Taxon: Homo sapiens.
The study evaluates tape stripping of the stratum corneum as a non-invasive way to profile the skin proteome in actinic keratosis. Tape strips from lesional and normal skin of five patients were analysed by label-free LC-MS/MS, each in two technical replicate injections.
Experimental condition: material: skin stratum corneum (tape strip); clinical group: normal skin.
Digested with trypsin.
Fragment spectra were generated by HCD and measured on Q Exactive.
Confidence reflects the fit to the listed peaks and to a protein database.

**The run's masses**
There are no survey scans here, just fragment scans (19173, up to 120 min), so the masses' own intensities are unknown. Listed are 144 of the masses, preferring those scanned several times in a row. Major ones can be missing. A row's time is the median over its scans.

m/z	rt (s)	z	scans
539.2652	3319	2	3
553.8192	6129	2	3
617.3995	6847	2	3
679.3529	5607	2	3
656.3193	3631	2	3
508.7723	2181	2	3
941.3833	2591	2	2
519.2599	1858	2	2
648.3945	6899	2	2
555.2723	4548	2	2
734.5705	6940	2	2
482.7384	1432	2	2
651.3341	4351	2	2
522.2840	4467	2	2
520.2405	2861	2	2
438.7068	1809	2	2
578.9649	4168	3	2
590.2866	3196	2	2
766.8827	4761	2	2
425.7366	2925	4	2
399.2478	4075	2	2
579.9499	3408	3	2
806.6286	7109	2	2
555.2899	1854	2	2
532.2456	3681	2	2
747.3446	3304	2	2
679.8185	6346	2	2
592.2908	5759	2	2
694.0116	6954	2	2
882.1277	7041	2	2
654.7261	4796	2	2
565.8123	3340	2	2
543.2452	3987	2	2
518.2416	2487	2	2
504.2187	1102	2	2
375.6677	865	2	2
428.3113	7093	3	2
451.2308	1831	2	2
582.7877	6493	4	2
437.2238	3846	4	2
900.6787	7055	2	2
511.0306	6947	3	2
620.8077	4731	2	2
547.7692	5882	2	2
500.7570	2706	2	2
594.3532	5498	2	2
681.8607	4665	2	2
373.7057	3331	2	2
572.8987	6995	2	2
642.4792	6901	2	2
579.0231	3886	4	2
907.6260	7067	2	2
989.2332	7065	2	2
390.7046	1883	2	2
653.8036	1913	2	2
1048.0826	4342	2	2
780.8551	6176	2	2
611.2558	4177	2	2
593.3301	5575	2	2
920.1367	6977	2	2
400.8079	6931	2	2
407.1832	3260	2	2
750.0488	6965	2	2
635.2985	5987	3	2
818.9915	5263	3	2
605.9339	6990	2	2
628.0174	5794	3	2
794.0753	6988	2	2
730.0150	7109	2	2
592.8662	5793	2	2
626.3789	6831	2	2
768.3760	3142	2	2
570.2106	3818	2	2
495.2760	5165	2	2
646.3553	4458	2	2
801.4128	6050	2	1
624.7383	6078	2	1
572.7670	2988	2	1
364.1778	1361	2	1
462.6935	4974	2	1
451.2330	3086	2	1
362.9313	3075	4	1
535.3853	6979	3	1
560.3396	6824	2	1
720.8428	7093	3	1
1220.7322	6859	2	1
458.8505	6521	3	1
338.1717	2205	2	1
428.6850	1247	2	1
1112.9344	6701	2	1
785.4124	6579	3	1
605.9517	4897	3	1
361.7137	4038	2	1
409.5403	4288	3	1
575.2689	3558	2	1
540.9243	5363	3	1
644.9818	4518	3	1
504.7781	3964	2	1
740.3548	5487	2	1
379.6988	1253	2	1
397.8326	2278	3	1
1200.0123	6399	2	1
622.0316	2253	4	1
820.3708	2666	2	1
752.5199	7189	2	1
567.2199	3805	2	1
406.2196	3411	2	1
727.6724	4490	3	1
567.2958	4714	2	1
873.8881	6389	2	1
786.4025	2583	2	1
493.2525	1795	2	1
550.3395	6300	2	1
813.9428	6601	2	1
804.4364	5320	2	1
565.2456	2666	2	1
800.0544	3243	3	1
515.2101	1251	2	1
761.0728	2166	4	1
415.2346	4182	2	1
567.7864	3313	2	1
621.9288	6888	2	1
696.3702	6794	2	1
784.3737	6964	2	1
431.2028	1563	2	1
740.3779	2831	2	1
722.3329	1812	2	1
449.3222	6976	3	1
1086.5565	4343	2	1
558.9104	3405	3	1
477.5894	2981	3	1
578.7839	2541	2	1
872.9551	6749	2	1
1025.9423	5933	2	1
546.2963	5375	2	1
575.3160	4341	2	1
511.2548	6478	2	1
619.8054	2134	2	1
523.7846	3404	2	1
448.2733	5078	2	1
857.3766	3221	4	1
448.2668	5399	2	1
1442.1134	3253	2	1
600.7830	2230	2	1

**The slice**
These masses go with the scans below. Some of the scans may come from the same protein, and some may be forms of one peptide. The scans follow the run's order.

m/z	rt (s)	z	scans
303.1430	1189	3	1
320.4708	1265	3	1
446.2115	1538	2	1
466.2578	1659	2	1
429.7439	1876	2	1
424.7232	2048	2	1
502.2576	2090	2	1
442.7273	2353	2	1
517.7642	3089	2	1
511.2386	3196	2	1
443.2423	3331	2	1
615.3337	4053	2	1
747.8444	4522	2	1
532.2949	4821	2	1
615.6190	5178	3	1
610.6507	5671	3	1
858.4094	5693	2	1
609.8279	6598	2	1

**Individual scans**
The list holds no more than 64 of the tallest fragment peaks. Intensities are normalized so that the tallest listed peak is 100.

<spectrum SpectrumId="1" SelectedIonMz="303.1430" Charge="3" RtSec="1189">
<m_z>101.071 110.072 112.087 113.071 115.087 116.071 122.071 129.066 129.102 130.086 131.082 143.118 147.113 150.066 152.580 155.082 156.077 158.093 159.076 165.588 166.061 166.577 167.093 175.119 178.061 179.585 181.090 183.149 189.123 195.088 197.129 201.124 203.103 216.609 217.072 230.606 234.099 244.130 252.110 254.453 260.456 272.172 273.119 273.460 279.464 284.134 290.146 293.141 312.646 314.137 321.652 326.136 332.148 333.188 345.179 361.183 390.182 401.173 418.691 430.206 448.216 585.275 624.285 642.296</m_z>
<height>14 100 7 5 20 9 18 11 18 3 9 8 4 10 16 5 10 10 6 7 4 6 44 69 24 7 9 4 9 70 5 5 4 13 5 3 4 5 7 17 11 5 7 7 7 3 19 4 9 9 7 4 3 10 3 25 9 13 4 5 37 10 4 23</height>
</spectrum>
Peptide candidates: {"AGHGHSADR": 0.99}
From: Filaggrin (FLG, P20930)
Identified fragments: 110.072 [immonium H] | 195.088 [int GH] | 175.119 [y1] | 167.093 [int GH-28] | 448.216 [y4] | 361.183 [y3] | 642.296 [y6] | 290.146 [y2] | 101.071 [a2] | 260.456 [y7^3] | 129.066 [b2] | 585.275 [y5] | 158.093 [y1-17] | 131.082 [int SA-28] | 312.646 [y6-18^2] | 390.182 [y7^2] | 252.110 [int GHG] | 279.464 [y8^3] | 273.119 [y2-17] | 321.652 [y6^2] | 112.087 [immonium R-17] | 159.076 [int SA] | 430.206 [y4-18] | 293.141 [y5^2] | 418.691 [y8^2] | 624.285 [y6-18] | 332.148 [int HGH] | 284.134 [y5-18^2] | 230.606 [b5^2]

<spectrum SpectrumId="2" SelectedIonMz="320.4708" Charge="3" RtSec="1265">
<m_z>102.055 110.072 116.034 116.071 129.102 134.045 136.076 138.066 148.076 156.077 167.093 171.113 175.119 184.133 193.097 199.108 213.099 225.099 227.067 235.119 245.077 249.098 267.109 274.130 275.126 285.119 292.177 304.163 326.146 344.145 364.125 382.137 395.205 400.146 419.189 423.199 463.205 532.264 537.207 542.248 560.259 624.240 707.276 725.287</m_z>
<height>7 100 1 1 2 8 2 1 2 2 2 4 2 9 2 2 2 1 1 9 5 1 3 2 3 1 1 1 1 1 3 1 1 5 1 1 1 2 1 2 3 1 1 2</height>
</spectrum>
Peptide candidates: {"HPTSHHED": 0.99}
From: Filaggrin (FLG, P20930)
Identified fragments: 110.072 [immonium H] | 235.119 [b2] | 134.045 [y1] | 102.055 [immonium E] | 400.146 [y3] | 245.077 [y2-18] | 171.113 [int PT-28] | 560.259 [b5] | 275.126 [int HH] | 267.109 [int HE] | 542.248 [b5-18] | 725.287 [y6] | 532.264 [a5] | 199.108 [int PT] | 423.199 [b4] | 326.146 [int TSH] | 707.276 [y6-18] | 225.099 [int SH] | 116.034 [y1-18] | 249.098 [int HE-18] | 463.205 [int TSHH] | 537.207 [y4] | 382.137 [y3-18] | 624.240 [y5] | 395.205 [a4]

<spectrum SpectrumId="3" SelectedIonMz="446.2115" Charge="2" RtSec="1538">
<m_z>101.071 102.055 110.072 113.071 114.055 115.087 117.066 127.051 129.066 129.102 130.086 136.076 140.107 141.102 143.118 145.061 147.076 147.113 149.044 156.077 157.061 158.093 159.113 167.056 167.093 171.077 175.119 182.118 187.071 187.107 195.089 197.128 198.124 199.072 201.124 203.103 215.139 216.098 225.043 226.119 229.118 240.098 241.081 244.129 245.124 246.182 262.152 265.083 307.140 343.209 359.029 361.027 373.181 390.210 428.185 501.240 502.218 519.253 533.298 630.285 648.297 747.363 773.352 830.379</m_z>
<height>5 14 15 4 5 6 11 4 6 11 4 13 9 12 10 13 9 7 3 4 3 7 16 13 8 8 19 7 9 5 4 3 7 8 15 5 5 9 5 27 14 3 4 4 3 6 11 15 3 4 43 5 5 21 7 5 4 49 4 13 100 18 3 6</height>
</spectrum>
Peptide candidates: {"GSVQ(+0.98)EQSR": 0.99}
From: Filaggrin (FLG, P20930)
Identified fragments: 648.297 [y5] | 519.253 [y4] | 226.119 [b3-18] | 390.210 [y3] | 175.119 [y1] | 747.363 [y6] | 159.113 [int SV-28] | 201.124 [int VQ(+0.98)-28] | 102.055 [immonium E] | 229.118 [int VQ(+0.98)] | 145.061 [b2] | 117.066 [a2] | 262.152 [y2] | 216.098 [int QS] | 158.093 [y1-17] | 101.071 [immonium Q] | 501.240 [y4-18] | 187.107 [int SV] | 373.181 [y3-17] | 244.129 [b3] | 127.051 [b2-18] | 502.218 [b5] | 245.124 [y2-17]

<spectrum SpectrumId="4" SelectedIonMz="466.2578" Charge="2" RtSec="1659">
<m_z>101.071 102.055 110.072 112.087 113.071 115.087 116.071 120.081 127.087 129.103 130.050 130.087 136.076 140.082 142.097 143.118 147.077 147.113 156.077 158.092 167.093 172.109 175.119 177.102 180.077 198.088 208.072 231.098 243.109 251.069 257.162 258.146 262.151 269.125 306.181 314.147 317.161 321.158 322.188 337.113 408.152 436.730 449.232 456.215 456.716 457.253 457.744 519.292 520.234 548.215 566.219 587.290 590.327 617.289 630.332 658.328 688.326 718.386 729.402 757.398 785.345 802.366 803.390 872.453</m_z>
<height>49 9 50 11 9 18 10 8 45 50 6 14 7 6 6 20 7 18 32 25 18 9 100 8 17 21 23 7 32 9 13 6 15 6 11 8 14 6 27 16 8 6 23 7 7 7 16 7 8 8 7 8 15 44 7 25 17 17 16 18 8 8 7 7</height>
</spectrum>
Peptide candidates: {"RGQASSAVR": 0.99}
From: Filaggrin (FLG, P20930)
Identified fragments: 175.119 [y1] | 101.071 [immonium Q] | 158.092 [y1-17] | 658.328 [b7] | 757.398 [b8] | 718.386 [y7] | 729.402 [a8] | 457.744 [parent-17^2] | 590.327 [y6] | 257.162 [y2-17] | 112.087 [immonium R-17] | 587.290 [b6] | 630.332 [a7] | 457.253 [parent-18^2] | 519.292 [y5] | 258.146 [int SAV] | 321.158 [b7-17^2]

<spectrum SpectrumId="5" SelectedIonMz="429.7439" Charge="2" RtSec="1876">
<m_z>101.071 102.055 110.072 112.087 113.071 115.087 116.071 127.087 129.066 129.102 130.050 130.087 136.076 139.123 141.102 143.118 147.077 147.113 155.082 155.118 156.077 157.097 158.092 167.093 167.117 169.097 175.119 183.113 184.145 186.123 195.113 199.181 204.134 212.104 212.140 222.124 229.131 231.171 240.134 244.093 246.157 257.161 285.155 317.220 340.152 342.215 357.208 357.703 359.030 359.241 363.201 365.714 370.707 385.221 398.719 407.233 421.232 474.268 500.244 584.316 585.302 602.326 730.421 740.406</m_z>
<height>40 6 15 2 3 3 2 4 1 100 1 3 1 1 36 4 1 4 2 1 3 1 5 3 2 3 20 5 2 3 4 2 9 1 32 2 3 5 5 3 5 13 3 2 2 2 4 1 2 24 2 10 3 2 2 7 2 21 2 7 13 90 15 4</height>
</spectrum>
Peptide candidates: {"(+57.02)-AKQDLAR": 0.85}
From: Keratin, type II cytoskeletal 6A (KRT6A, P02538) (or a close relative)
Identified fragments: 602.326 [y5] | 101.071 [a1] | 359.241 [y3] | 474.268 [y4] | 175.119 [y1] | 730.421 [y6] | 585.302 [y5-17] | 257.161 [b2] | 365.714 [y6^2] | 584.316 [y5-18] | 158.092 [y1-17] | 240.134 [b2-17] | 246.157 [y2] | 229.131 [y2-17] | 244.093 [int QD] | 112.087 [immonium R-17] | 385.221 [b3] | 421.232 [parent-17^2] | 500.244 [b4] | 342.215 [y3-17] | 129.066 [b1]

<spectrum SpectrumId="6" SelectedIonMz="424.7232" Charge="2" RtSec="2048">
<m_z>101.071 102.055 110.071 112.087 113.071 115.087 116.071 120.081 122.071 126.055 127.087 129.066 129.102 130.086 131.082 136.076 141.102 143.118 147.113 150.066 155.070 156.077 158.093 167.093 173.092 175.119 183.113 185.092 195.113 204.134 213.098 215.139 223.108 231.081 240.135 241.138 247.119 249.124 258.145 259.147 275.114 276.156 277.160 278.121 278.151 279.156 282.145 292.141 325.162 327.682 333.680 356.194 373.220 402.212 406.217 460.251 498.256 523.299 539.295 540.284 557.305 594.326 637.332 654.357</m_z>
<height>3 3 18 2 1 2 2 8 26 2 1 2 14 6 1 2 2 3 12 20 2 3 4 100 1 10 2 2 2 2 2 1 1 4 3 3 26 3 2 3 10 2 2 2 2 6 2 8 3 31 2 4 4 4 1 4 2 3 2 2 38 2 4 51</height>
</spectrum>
Peptide candidates: {"H(+57.02)PPSPTR": 0.60, "(+57.02)-HPPSPTR": 0.30}
These differ only in where the modification sits.
From: Extracellular matrix protein 1 (ECM1, Q16610)
Identified fragments, assuming the first: 167.093 [a1] | 654.357 [y6] | 557.305 [y5] | 327.682 [y6^2] | 110.071 [immonium H] | 175.119 [y1] | 292.141 [b2] | 279.156 [y5^2] | 373.220 [y3] | 637.332 [y6-17] | 158.093 [y1-17] | 460.251 [y4] | 356.194 [y3-17] | 112.087 [immonium R-17] | 185.092 [int PS] | 195.113 [int PP] | 539.295 [y5-18] | 282.145 [int PPS]

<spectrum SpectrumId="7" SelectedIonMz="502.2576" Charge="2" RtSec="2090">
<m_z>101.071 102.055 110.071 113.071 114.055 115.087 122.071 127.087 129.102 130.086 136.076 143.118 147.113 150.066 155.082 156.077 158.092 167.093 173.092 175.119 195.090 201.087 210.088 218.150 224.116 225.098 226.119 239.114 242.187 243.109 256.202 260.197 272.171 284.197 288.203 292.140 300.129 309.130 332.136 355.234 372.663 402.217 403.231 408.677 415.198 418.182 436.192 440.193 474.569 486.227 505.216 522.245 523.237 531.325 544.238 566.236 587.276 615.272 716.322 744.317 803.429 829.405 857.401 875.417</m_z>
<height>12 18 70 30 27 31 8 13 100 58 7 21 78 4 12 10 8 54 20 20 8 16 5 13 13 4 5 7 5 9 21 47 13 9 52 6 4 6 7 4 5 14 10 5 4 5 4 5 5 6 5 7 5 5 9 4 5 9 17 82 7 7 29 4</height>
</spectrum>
Peptide candidates: {"AEEREQ(+0.98)IK": 0.98}
From: Keratin, type II cytoskeletal 6A (KRT6A, P02538) (or a close relative)
Identified fragments: 129.102 [y1-18] | 744.317 [b6] | 147.113 [y1] | 130.086 [y1-17] | 260.197 [y2] | 857.401 [b7] | 173.092 [a2] | 102.055 [immonium E] | 716.322 [a6] | 201.087 [b2] | 402.217 [y6^2] | 544.238 [int EERE] | 615.272 [b5] | 829.405 [a7] | 803.429 [y6] | 486.227 [b4] | 587.276 [a5] | 372.663 [b6^2] | 242.187 [y2-18]

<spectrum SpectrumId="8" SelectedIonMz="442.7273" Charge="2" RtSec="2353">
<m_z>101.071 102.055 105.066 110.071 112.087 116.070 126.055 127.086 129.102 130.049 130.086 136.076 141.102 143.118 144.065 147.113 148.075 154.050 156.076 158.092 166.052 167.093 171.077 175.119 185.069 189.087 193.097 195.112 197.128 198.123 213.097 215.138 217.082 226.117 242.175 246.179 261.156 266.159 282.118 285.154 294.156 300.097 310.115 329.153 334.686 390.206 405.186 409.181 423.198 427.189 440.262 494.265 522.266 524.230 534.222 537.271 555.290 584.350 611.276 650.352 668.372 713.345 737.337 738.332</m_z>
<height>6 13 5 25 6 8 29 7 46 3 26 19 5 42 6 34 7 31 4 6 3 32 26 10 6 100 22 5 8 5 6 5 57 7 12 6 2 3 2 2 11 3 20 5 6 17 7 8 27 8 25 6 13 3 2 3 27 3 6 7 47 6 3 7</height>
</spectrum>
Peptide candidates: {"SEIDH(+57.02)VK": 0.75}
From: Keratin, type II cytoskeletal 6A (KRT6A, P02538) (or a close relative), if the peptide is right
Identified fragments: 189.087 [a2] | 217.082 [b2] | 668.372 [y5] | 129.102 [y1-18] | 147.113 [y1] | 423.198 [int IDH(+57.02)] | 555.290 [y4] | 130.086 [y1-17] | 440.262 [y3] | 110.071 [immonium H] | 310.115 [int DH(+57.02)] | 390.206 [y6-18^2] | 102.055 [immonium E] | 522.266 [int IDH(+57.02)V] | 294.156 [int H(+57.02)V] | 409.181 [int DH(+57.02)V] | 738.332 [b6] | 246.179 [y2] | 334.686 [y5^2] | 537.271 [y4-18] | 266.159 [int H(+57.02)V-28] | 282.118 [int DH(+57.02)-28]

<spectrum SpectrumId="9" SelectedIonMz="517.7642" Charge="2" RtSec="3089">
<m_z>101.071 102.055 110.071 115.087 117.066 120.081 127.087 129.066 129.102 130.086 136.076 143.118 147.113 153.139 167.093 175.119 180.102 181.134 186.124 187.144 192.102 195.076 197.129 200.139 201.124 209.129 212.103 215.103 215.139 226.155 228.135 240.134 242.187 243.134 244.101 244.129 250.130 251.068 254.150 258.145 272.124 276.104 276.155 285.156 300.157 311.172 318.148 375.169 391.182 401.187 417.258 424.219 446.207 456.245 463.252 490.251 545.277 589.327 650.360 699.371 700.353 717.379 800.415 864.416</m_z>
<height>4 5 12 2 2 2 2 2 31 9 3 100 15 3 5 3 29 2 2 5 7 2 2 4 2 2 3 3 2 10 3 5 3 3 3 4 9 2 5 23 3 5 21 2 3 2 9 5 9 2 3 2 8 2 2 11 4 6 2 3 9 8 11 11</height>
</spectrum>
Peptide candidates: {"(+57.02)-IM(+15.99)QVVDEK": 0.85}
From: Acid ceramidase (ASAH1, Q13510)
Identified fragments: 143.118 [a1] | 129.102 [y1-18] | 258.145 [y2-18] | 276.155 [y2] | 147.113 [y1] | 800.415 [y7-64] | 864.416 [y7] | 490.251 [y4] | 130.086 [y1-17] | 318.148 [b2] | 391.182 [y3] | 700.353 [y6-17] | 446.207 [b3] | 717.379 [y6] | 375.169 [int M(+15.99)QV] | 276.104 [int M(+15.99)Q] | 102.055 [immonium E] | 254.150 [b2-64] | 101.071 [immonium Q] | 545.277 [b4] | 200.139 [int QV-28] | 228.135 [int QV] | 699.371 [y6-18] | 215.103 [int VD]

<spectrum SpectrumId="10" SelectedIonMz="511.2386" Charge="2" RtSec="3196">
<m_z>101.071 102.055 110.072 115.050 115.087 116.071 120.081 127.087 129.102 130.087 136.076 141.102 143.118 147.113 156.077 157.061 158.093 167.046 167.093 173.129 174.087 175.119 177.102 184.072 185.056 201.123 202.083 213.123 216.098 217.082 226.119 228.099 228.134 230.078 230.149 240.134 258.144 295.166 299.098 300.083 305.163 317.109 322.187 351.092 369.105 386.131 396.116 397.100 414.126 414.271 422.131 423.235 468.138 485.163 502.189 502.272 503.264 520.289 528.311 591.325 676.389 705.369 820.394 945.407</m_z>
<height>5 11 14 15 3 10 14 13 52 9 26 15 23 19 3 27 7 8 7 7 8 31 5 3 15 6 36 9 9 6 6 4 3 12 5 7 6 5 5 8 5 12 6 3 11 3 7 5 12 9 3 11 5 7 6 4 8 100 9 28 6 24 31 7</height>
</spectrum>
Peptide candidates: {"SNDNAPTFR": 0.99}
From: Desmocollin-3 (DSC3, Q14574)
Identified fragments: 520.289 [y4] | 202.083 [b2] | 820.394 [y7] | 175.119 [y1] | 591.325 [y5] | 705.369 [y6] | 185.056 [b2-17] | 120.081 [immonium F] | 414.126 [b4-17] | 317.109 [b3] | 230.078 [int ND] | 423.235 [y3] | 300.083 [b3-17] | 503.264 [y4-17] | 174.087 [a2] | 158.093 [y1-17] | 485.163 [b5-17] | 502.189 [b5] | 322.187 [y2] | 299.098 [b3-18] | 305.163 [y2-17] | 184.072 [b2-18]

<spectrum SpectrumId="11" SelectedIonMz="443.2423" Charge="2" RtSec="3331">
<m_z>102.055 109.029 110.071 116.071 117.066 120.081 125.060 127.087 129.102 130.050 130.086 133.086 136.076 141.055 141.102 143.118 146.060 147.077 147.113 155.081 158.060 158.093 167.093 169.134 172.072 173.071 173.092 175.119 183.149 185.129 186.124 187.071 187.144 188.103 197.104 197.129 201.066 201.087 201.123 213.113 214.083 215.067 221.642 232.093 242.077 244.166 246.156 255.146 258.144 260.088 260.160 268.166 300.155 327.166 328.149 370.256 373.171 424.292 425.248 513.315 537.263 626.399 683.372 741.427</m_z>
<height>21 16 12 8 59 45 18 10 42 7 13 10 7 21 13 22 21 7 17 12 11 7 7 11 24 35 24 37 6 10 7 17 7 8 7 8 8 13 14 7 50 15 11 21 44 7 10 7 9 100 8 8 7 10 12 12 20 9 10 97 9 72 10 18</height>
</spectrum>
Peptide candidates: {"(+57.02)-SDIAPVAR": 0.90}
From: Alpha-2-macroglobulin (A2M, P01023)
Identified fragments: 260.088 [b2] | 513.315 [y5] | 626.399 [y6] | 117.066 [a1] | 242.077 [b2-18] | 175.119 [y1] | 232.093 [a2] | 373.171 [b3] | 741.427 [y7] | 169.134 [int PV-28] | 221.642 [y4^2] | 425.248 [y4-17] | 185.129 [int IA] | 246.156 [y2] | 197.129 [int PV] | 268.166 [int APV] | 300.155 [int DIA] | 158.093 [y1-17]

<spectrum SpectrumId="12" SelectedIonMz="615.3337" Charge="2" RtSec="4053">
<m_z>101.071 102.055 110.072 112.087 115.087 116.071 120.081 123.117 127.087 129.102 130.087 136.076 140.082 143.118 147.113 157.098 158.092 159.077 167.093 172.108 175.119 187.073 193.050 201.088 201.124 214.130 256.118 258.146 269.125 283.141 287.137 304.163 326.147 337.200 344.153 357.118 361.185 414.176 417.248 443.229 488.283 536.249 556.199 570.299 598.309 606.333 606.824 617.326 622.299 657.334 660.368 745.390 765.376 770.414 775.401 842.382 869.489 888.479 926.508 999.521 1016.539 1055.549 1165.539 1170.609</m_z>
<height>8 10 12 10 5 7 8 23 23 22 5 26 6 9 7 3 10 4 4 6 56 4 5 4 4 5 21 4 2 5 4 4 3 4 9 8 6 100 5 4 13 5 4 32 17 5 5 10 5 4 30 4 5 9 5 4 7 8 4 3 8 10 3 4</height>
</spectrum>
Peptide candidates: {"(+57.02)-RQLDSIVGER": 0.85}
From: Keratin, type II cytoskeletal 6A (KRT6A, P02538) (or a close relative)
Identified fragments: 175.119 [y1] | 570.299 [b4] | 660.368 [y6] | 102.055 [immonium E] | 112.087 [immonium R-17] | 158.092 [y1-17] | 1055.549 [b9] | 344.153 [y3-17] | 770.414 [b6] | 1016.539 [y9] | 101.071 [immonium Q] | 888.479 [y8] | 869.489 [b7] | 361.185 [y3] | 606.333 [parent-18^2] | 214.130 [b1] | 775.401 [y7] | 606.824 [parent-17^2] | 304.163 [y2] | 443.229 [y4-17] | 657.334 [b5] | 287.137 [y2-17] | 926.508 [b8] | 999.521 [y9-17]

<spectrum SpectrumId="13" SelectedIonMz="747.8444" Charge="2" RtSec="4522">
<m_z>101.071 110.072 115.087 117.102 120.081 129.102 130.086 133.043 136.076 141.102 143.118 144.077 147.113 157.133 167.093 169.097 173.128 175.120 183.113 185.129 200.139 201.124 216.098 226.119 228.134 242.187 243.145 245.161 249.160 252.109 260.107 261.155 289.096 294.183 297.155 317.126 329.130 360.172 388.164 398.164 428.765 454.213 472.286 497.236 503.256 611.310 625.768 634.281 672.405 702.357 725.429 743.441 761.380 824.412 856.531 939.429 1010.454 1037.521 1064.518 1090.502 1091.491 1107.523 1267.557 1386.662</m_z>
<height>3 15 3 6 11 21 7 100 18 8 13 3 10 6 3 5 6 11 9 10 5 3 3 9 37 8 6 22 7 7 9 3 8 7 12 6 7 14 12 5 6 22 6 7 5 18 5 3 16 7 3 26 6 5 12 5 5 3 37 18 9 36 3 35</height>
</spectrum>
Peptide candidates: {"AGVC(+57.02)PADN(+0.98)VRC(+57.02)FK": 0.60, "AGVC(+57.02)PADNVR(+0.98)C(+57.02)FK": 0.30}
These differ only in where the modification sits.
From: WAP four-disulfide core domain protein 12 (WFDC12, Q8WWY7)
Identified fragments, assuming the first: 133.043 [immonium C(cam)] | 228.134 [b3] | 1107.523 [y9] | 454.213 [y3] | 129.102 [y1-18] | 1090.502 [y9-17] | 360.172 [a4] | 388.164 [b4] | 120.081 [immonium F] | 147.113 [y1] | 329.130 [int C(+57.02)PA] | 294.183 [y2] | 130.086 [y1-17] | 317.126 [int GVC(+57.02)] | 200.139 [a3] | 625.768 [y10-17^2] | 824.412 [y6] | 939.429 [y7] | 101.071 [a2] | 634.281 [y10^2] | 1267.557 [y10]

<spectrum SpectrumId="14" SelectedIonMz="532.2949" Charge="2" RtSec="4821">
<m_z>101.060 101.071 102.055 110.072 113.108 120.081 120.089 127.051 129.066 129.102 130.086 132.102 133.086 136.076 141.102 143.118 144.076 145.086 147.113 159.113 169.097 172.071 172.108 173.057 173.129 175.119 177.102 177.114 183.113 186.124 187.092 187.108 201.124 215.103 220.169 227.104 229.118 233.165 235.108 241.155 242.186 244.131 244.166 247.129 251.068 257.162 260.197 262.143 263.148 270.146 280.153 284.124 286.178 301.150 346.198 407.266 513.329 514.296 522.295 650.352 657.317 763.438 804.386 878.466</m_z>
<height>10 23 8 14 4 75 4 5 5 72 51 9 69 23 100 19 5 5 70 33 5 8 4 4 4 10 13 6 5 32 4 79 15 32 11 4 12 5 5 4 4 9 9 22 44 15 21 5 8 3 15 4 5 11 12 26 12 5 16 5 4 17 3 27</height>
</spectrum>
Peptide candidates: {"(+57.02)-DKIQDFLK": 0.85}
From: DNA primase large subunit (PRIM2, P49643)
Identified fragments: 120.081 [immonium F] | 129.102 [y1-18] | 147.113 [y1] | 130.086 [y1-17] | 407.266 [y3] | 101.071 [immonium Q] | 260.197 [y2] | 763.438 [y6] | 522.295 [y4] | 301.150 [b2] | 650.352 [y5] | 242.186 [y2-18] | 657.317 [b5] | 284.124 [b2-17] | 173.057 [b1] | 804.386 [b6]

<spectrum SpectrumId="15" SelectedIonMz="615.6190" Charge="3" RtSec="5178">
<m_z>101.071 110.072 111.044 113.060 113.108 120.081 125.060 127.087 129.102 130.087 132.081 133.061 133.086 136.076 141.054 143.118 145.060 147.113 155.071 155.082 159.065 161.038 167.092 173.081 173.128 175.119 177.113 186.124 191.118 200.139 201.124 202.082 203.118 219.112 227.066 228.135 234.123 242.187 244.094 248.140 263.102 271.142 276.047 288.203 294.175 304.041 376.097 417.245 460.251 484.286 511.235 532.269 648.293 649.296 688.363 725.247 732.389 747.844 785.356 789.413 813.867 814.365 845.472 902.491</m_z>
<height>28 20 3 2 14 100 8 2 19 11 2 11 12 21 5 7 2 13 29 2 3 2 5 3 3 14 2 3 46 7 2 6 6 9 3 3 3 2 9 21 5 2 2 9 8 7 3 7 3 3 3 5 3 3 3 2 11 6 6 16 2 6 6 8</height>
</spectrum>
Peptide candidates: {"AFDQDGDGH(+57.02)ITVDELR": 0.20, "(+57.02)-AFDQDGDGHITVDELR": 0.10}
These differ only in where the modification sits.
From: Calmodulin-like protein 5 (CALML5, Q9NZT1), if the peptide is right
Identified fragments, assuming the first: 120.081 [immonium F] | 191.118 [a2] | 101.071 [immonium Q] | 110.072 [immonium H] | 175.119 [y1] | 732.389 [y6] | 288.203 [y2] | 244.094 [int DQ] | 219.112 [b2] | 417.245 [y3] | 845.472 [y7] | 747.844 [y13-17^2] | 263.102 [int FD] | 532.269 [y4] | 648.293 [b12-18^2] | 173.128 [int TV-28] | 201.124 [int TV] | 813.867 [y14^2]

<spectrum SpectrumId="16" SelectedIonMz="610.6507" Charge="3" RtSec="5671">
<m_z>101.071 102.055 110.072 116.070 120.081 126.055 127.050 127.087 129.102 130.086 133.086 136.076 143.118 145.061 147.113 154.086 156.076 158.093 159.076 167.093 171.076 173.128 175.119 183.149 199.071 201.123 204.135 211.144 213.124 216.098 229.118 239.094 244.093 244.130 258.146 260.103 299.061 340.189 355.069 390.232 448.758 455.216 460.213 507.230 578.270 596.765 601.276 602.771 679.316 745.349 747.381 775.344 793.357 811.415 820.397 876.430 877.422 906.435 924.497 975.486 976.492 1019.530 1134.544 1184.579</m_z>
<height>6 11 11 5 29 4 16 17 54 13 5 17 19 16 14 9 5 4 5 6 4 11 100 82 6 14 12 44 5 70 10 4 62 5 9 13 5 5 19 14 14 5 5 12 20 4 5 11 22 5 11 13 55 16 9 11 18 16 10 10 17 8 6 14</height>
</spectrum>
Peptide candidates: {"IPIEDKDLINTANW(+31.99)R": 0.90}
From: Desmocollin-3 (DSC3, Q14574)
Identified fragments: 175.119 [y1] | 183.149 [a2] | 793.357 [y6] | 211.144 [b2] | 679.316 [y5] | 578.270 [y4] | 811.415 [b7] | 906.435 [y7] | 775.344 [y6-18] | 507.230 [y3] | 102.055 [immonium E] | 924.497 [b8] | 1019.530 [y8] | 1134.544 [y9] | 455.216 [int PIED] | 745.349 [y12-17^2] | 340.189 [b6-17^2] | 158.093 [y1-17]

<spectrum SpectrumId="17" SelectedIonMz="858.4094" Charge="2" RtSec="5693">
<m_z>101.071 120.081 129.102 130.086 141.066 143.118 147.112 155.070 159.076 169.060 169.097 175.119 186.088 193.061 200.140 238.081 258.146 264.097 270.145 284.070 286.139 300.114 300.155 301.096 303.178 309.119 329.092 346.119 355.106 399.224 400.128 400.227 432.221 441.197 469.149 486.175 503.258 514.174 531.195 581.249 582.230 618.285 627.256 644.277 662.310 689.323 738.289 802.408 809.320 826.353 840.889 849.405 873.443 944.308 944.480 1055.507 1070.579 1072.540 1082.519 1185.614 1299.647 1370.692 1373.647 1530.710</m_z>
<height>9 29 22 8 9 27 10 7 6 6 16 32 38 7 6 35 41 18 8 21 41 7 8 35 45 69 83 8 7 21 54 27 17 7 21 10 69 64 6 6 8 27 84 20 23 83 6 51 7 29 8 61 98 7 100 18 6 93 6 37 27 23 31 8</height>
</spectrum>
Peptide candidates: unidentified

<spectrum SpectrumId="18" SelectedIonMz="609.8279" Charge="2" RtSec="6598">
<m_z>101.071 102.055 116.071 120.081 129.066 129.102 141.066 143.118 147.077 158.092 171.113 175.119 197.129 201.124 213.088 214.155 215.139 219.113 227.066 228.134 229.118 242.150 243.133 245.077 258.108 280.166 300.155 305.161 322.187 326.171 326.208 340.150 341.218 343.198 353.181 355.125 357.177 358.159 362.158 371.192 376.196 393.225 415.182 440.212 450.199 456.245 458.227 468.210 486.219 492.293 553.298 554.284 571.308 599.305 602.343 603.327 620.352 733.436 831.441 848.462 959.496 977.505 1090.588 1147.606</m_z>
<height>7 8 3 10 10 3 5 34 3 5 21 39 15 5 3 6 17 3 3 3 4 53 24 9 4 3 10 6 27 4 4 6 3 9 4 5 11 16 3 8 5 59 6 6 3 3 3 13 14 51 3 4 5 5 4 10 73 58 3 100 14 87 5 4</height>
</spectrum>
Peptide candidates: {"AGLEDLQVAFR": 0.99}
From: Calmodulin-like protein 5 (CALML5, Q9NZT1)
Identified fragments: 848.462 [y7] | 977.505 [y8] | 620.352 [y5] | 393.225 [y3] | 733.436 [y6] | 242.150 [b3] | 492.293 [y4] | 175.119 [y1] | 143.118 [int GL-28] | 322.187 [y2] | 243.133 [int LE] | 171.113 [int GL] | 215.139 [int LE-28] | 358.159 [int LED] | 959.496 [y8-18] | 486.219 [b5] | 468.210 [b5-18] | 357.177 [int DLQ] | 603.327 [y5-17] | 120.081 [immonium F] | 300.155 [int GLE] | 129.066 [b2] | 343.198 [a4] | 245.077 [int ED] | 371.192 [b4] | 102.055 [immonium E] | 101.071 [a2] | 305.161 [y2-17] | 214.155 [a3] | 340.150 [int LED-18] | 415.182 [int GLED] | 376.196 [y3-17] | 158.092 [y1-17] | 201.124 [int DL-28] | 599.305 [b6] | 571.308 [a6] | 1090.588 [y9] | 1147.606 [y10] | 353.181 [b4-18] | 229.118 [int DL] | 227.066 [int ED-18] | 831.441 [y7-17] | 341.218 [int LQV] | 458.227 [a5] | 228.134 [int QV] | 219.113 [int AF] | 456.245 [int DLQV]

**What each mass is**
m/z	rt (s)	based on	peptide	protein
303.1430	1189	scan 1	AGHGHSADR	FLG
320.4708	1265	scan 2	HPTSHHED	FLG
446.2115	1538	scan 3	GSVQ(+0.98)EQSR	FLG
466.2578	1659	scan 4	RGQASSAVR	FLG
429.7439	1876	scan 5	(+57.02)-AKQDLAR	KRT6A (or a close relative)
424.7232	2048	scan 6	H(+57.02)PPSPTR (site uncertain)	ECM1
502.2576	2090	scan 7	AEEREQ(+0.98)IK	KRT6A (or a close relative)
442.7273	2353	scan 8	SEIDH(+57.02)VK (uncertain)	KRT6A (or a close relative), if the peptide is right
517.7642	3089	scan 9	(+57.02)-IM(+15.99)QVVDEK	ASAH1
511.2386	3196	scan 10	SNDNAPTFR	DSC3
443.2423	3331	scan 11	(+57.02)-SDIAPVAR	A2M
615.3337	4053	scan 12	(+57.02)-RQLDSIVGER	KRT6A (or a close relative)
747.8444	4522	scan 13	AGVC(+57.02)PADN(+0.98)VRC(+57.02)FK (site uncertain)	WFDC12
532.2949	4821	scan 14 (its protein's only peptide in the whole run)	(+57.02)-DKIQDFLK	PRIM2 (rests on one peptide)
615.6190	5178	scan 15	AFDQDGDGH(+57.02)ITVDELR (only a guess)	CALML5, if the peptide is right
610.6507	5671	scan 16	IPIEDKDLINTANW(+31.99)R	DSC3
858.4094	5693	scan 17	unassigned	-
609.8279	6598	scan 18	AGLEDLQVAFR	CALML5

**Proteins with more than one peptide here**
- Scans 1, 2, 3 and 4: 4 peptides of Filaggrin (FLG, P20930). These scans cover residues 3241-3248, 3262-3270, 3320-3328 and 3577-3584 of its 4061 residues.
- Scans 5, 7 and 12: 3 peptides of Keratin, type II cytoskeletal 6A (KRT6A, P02538). These scans cover residues 161-168, 223-232 and 437-443 of its 564 residues. Each could also come from a close relative. Scan 8 may belong here too.
- Scans 10 and 16: 2 peptides of Desmocollin-3 (DSC3, Q14574). These scans cover residues 348-356 and 376-390 of its 896 residues.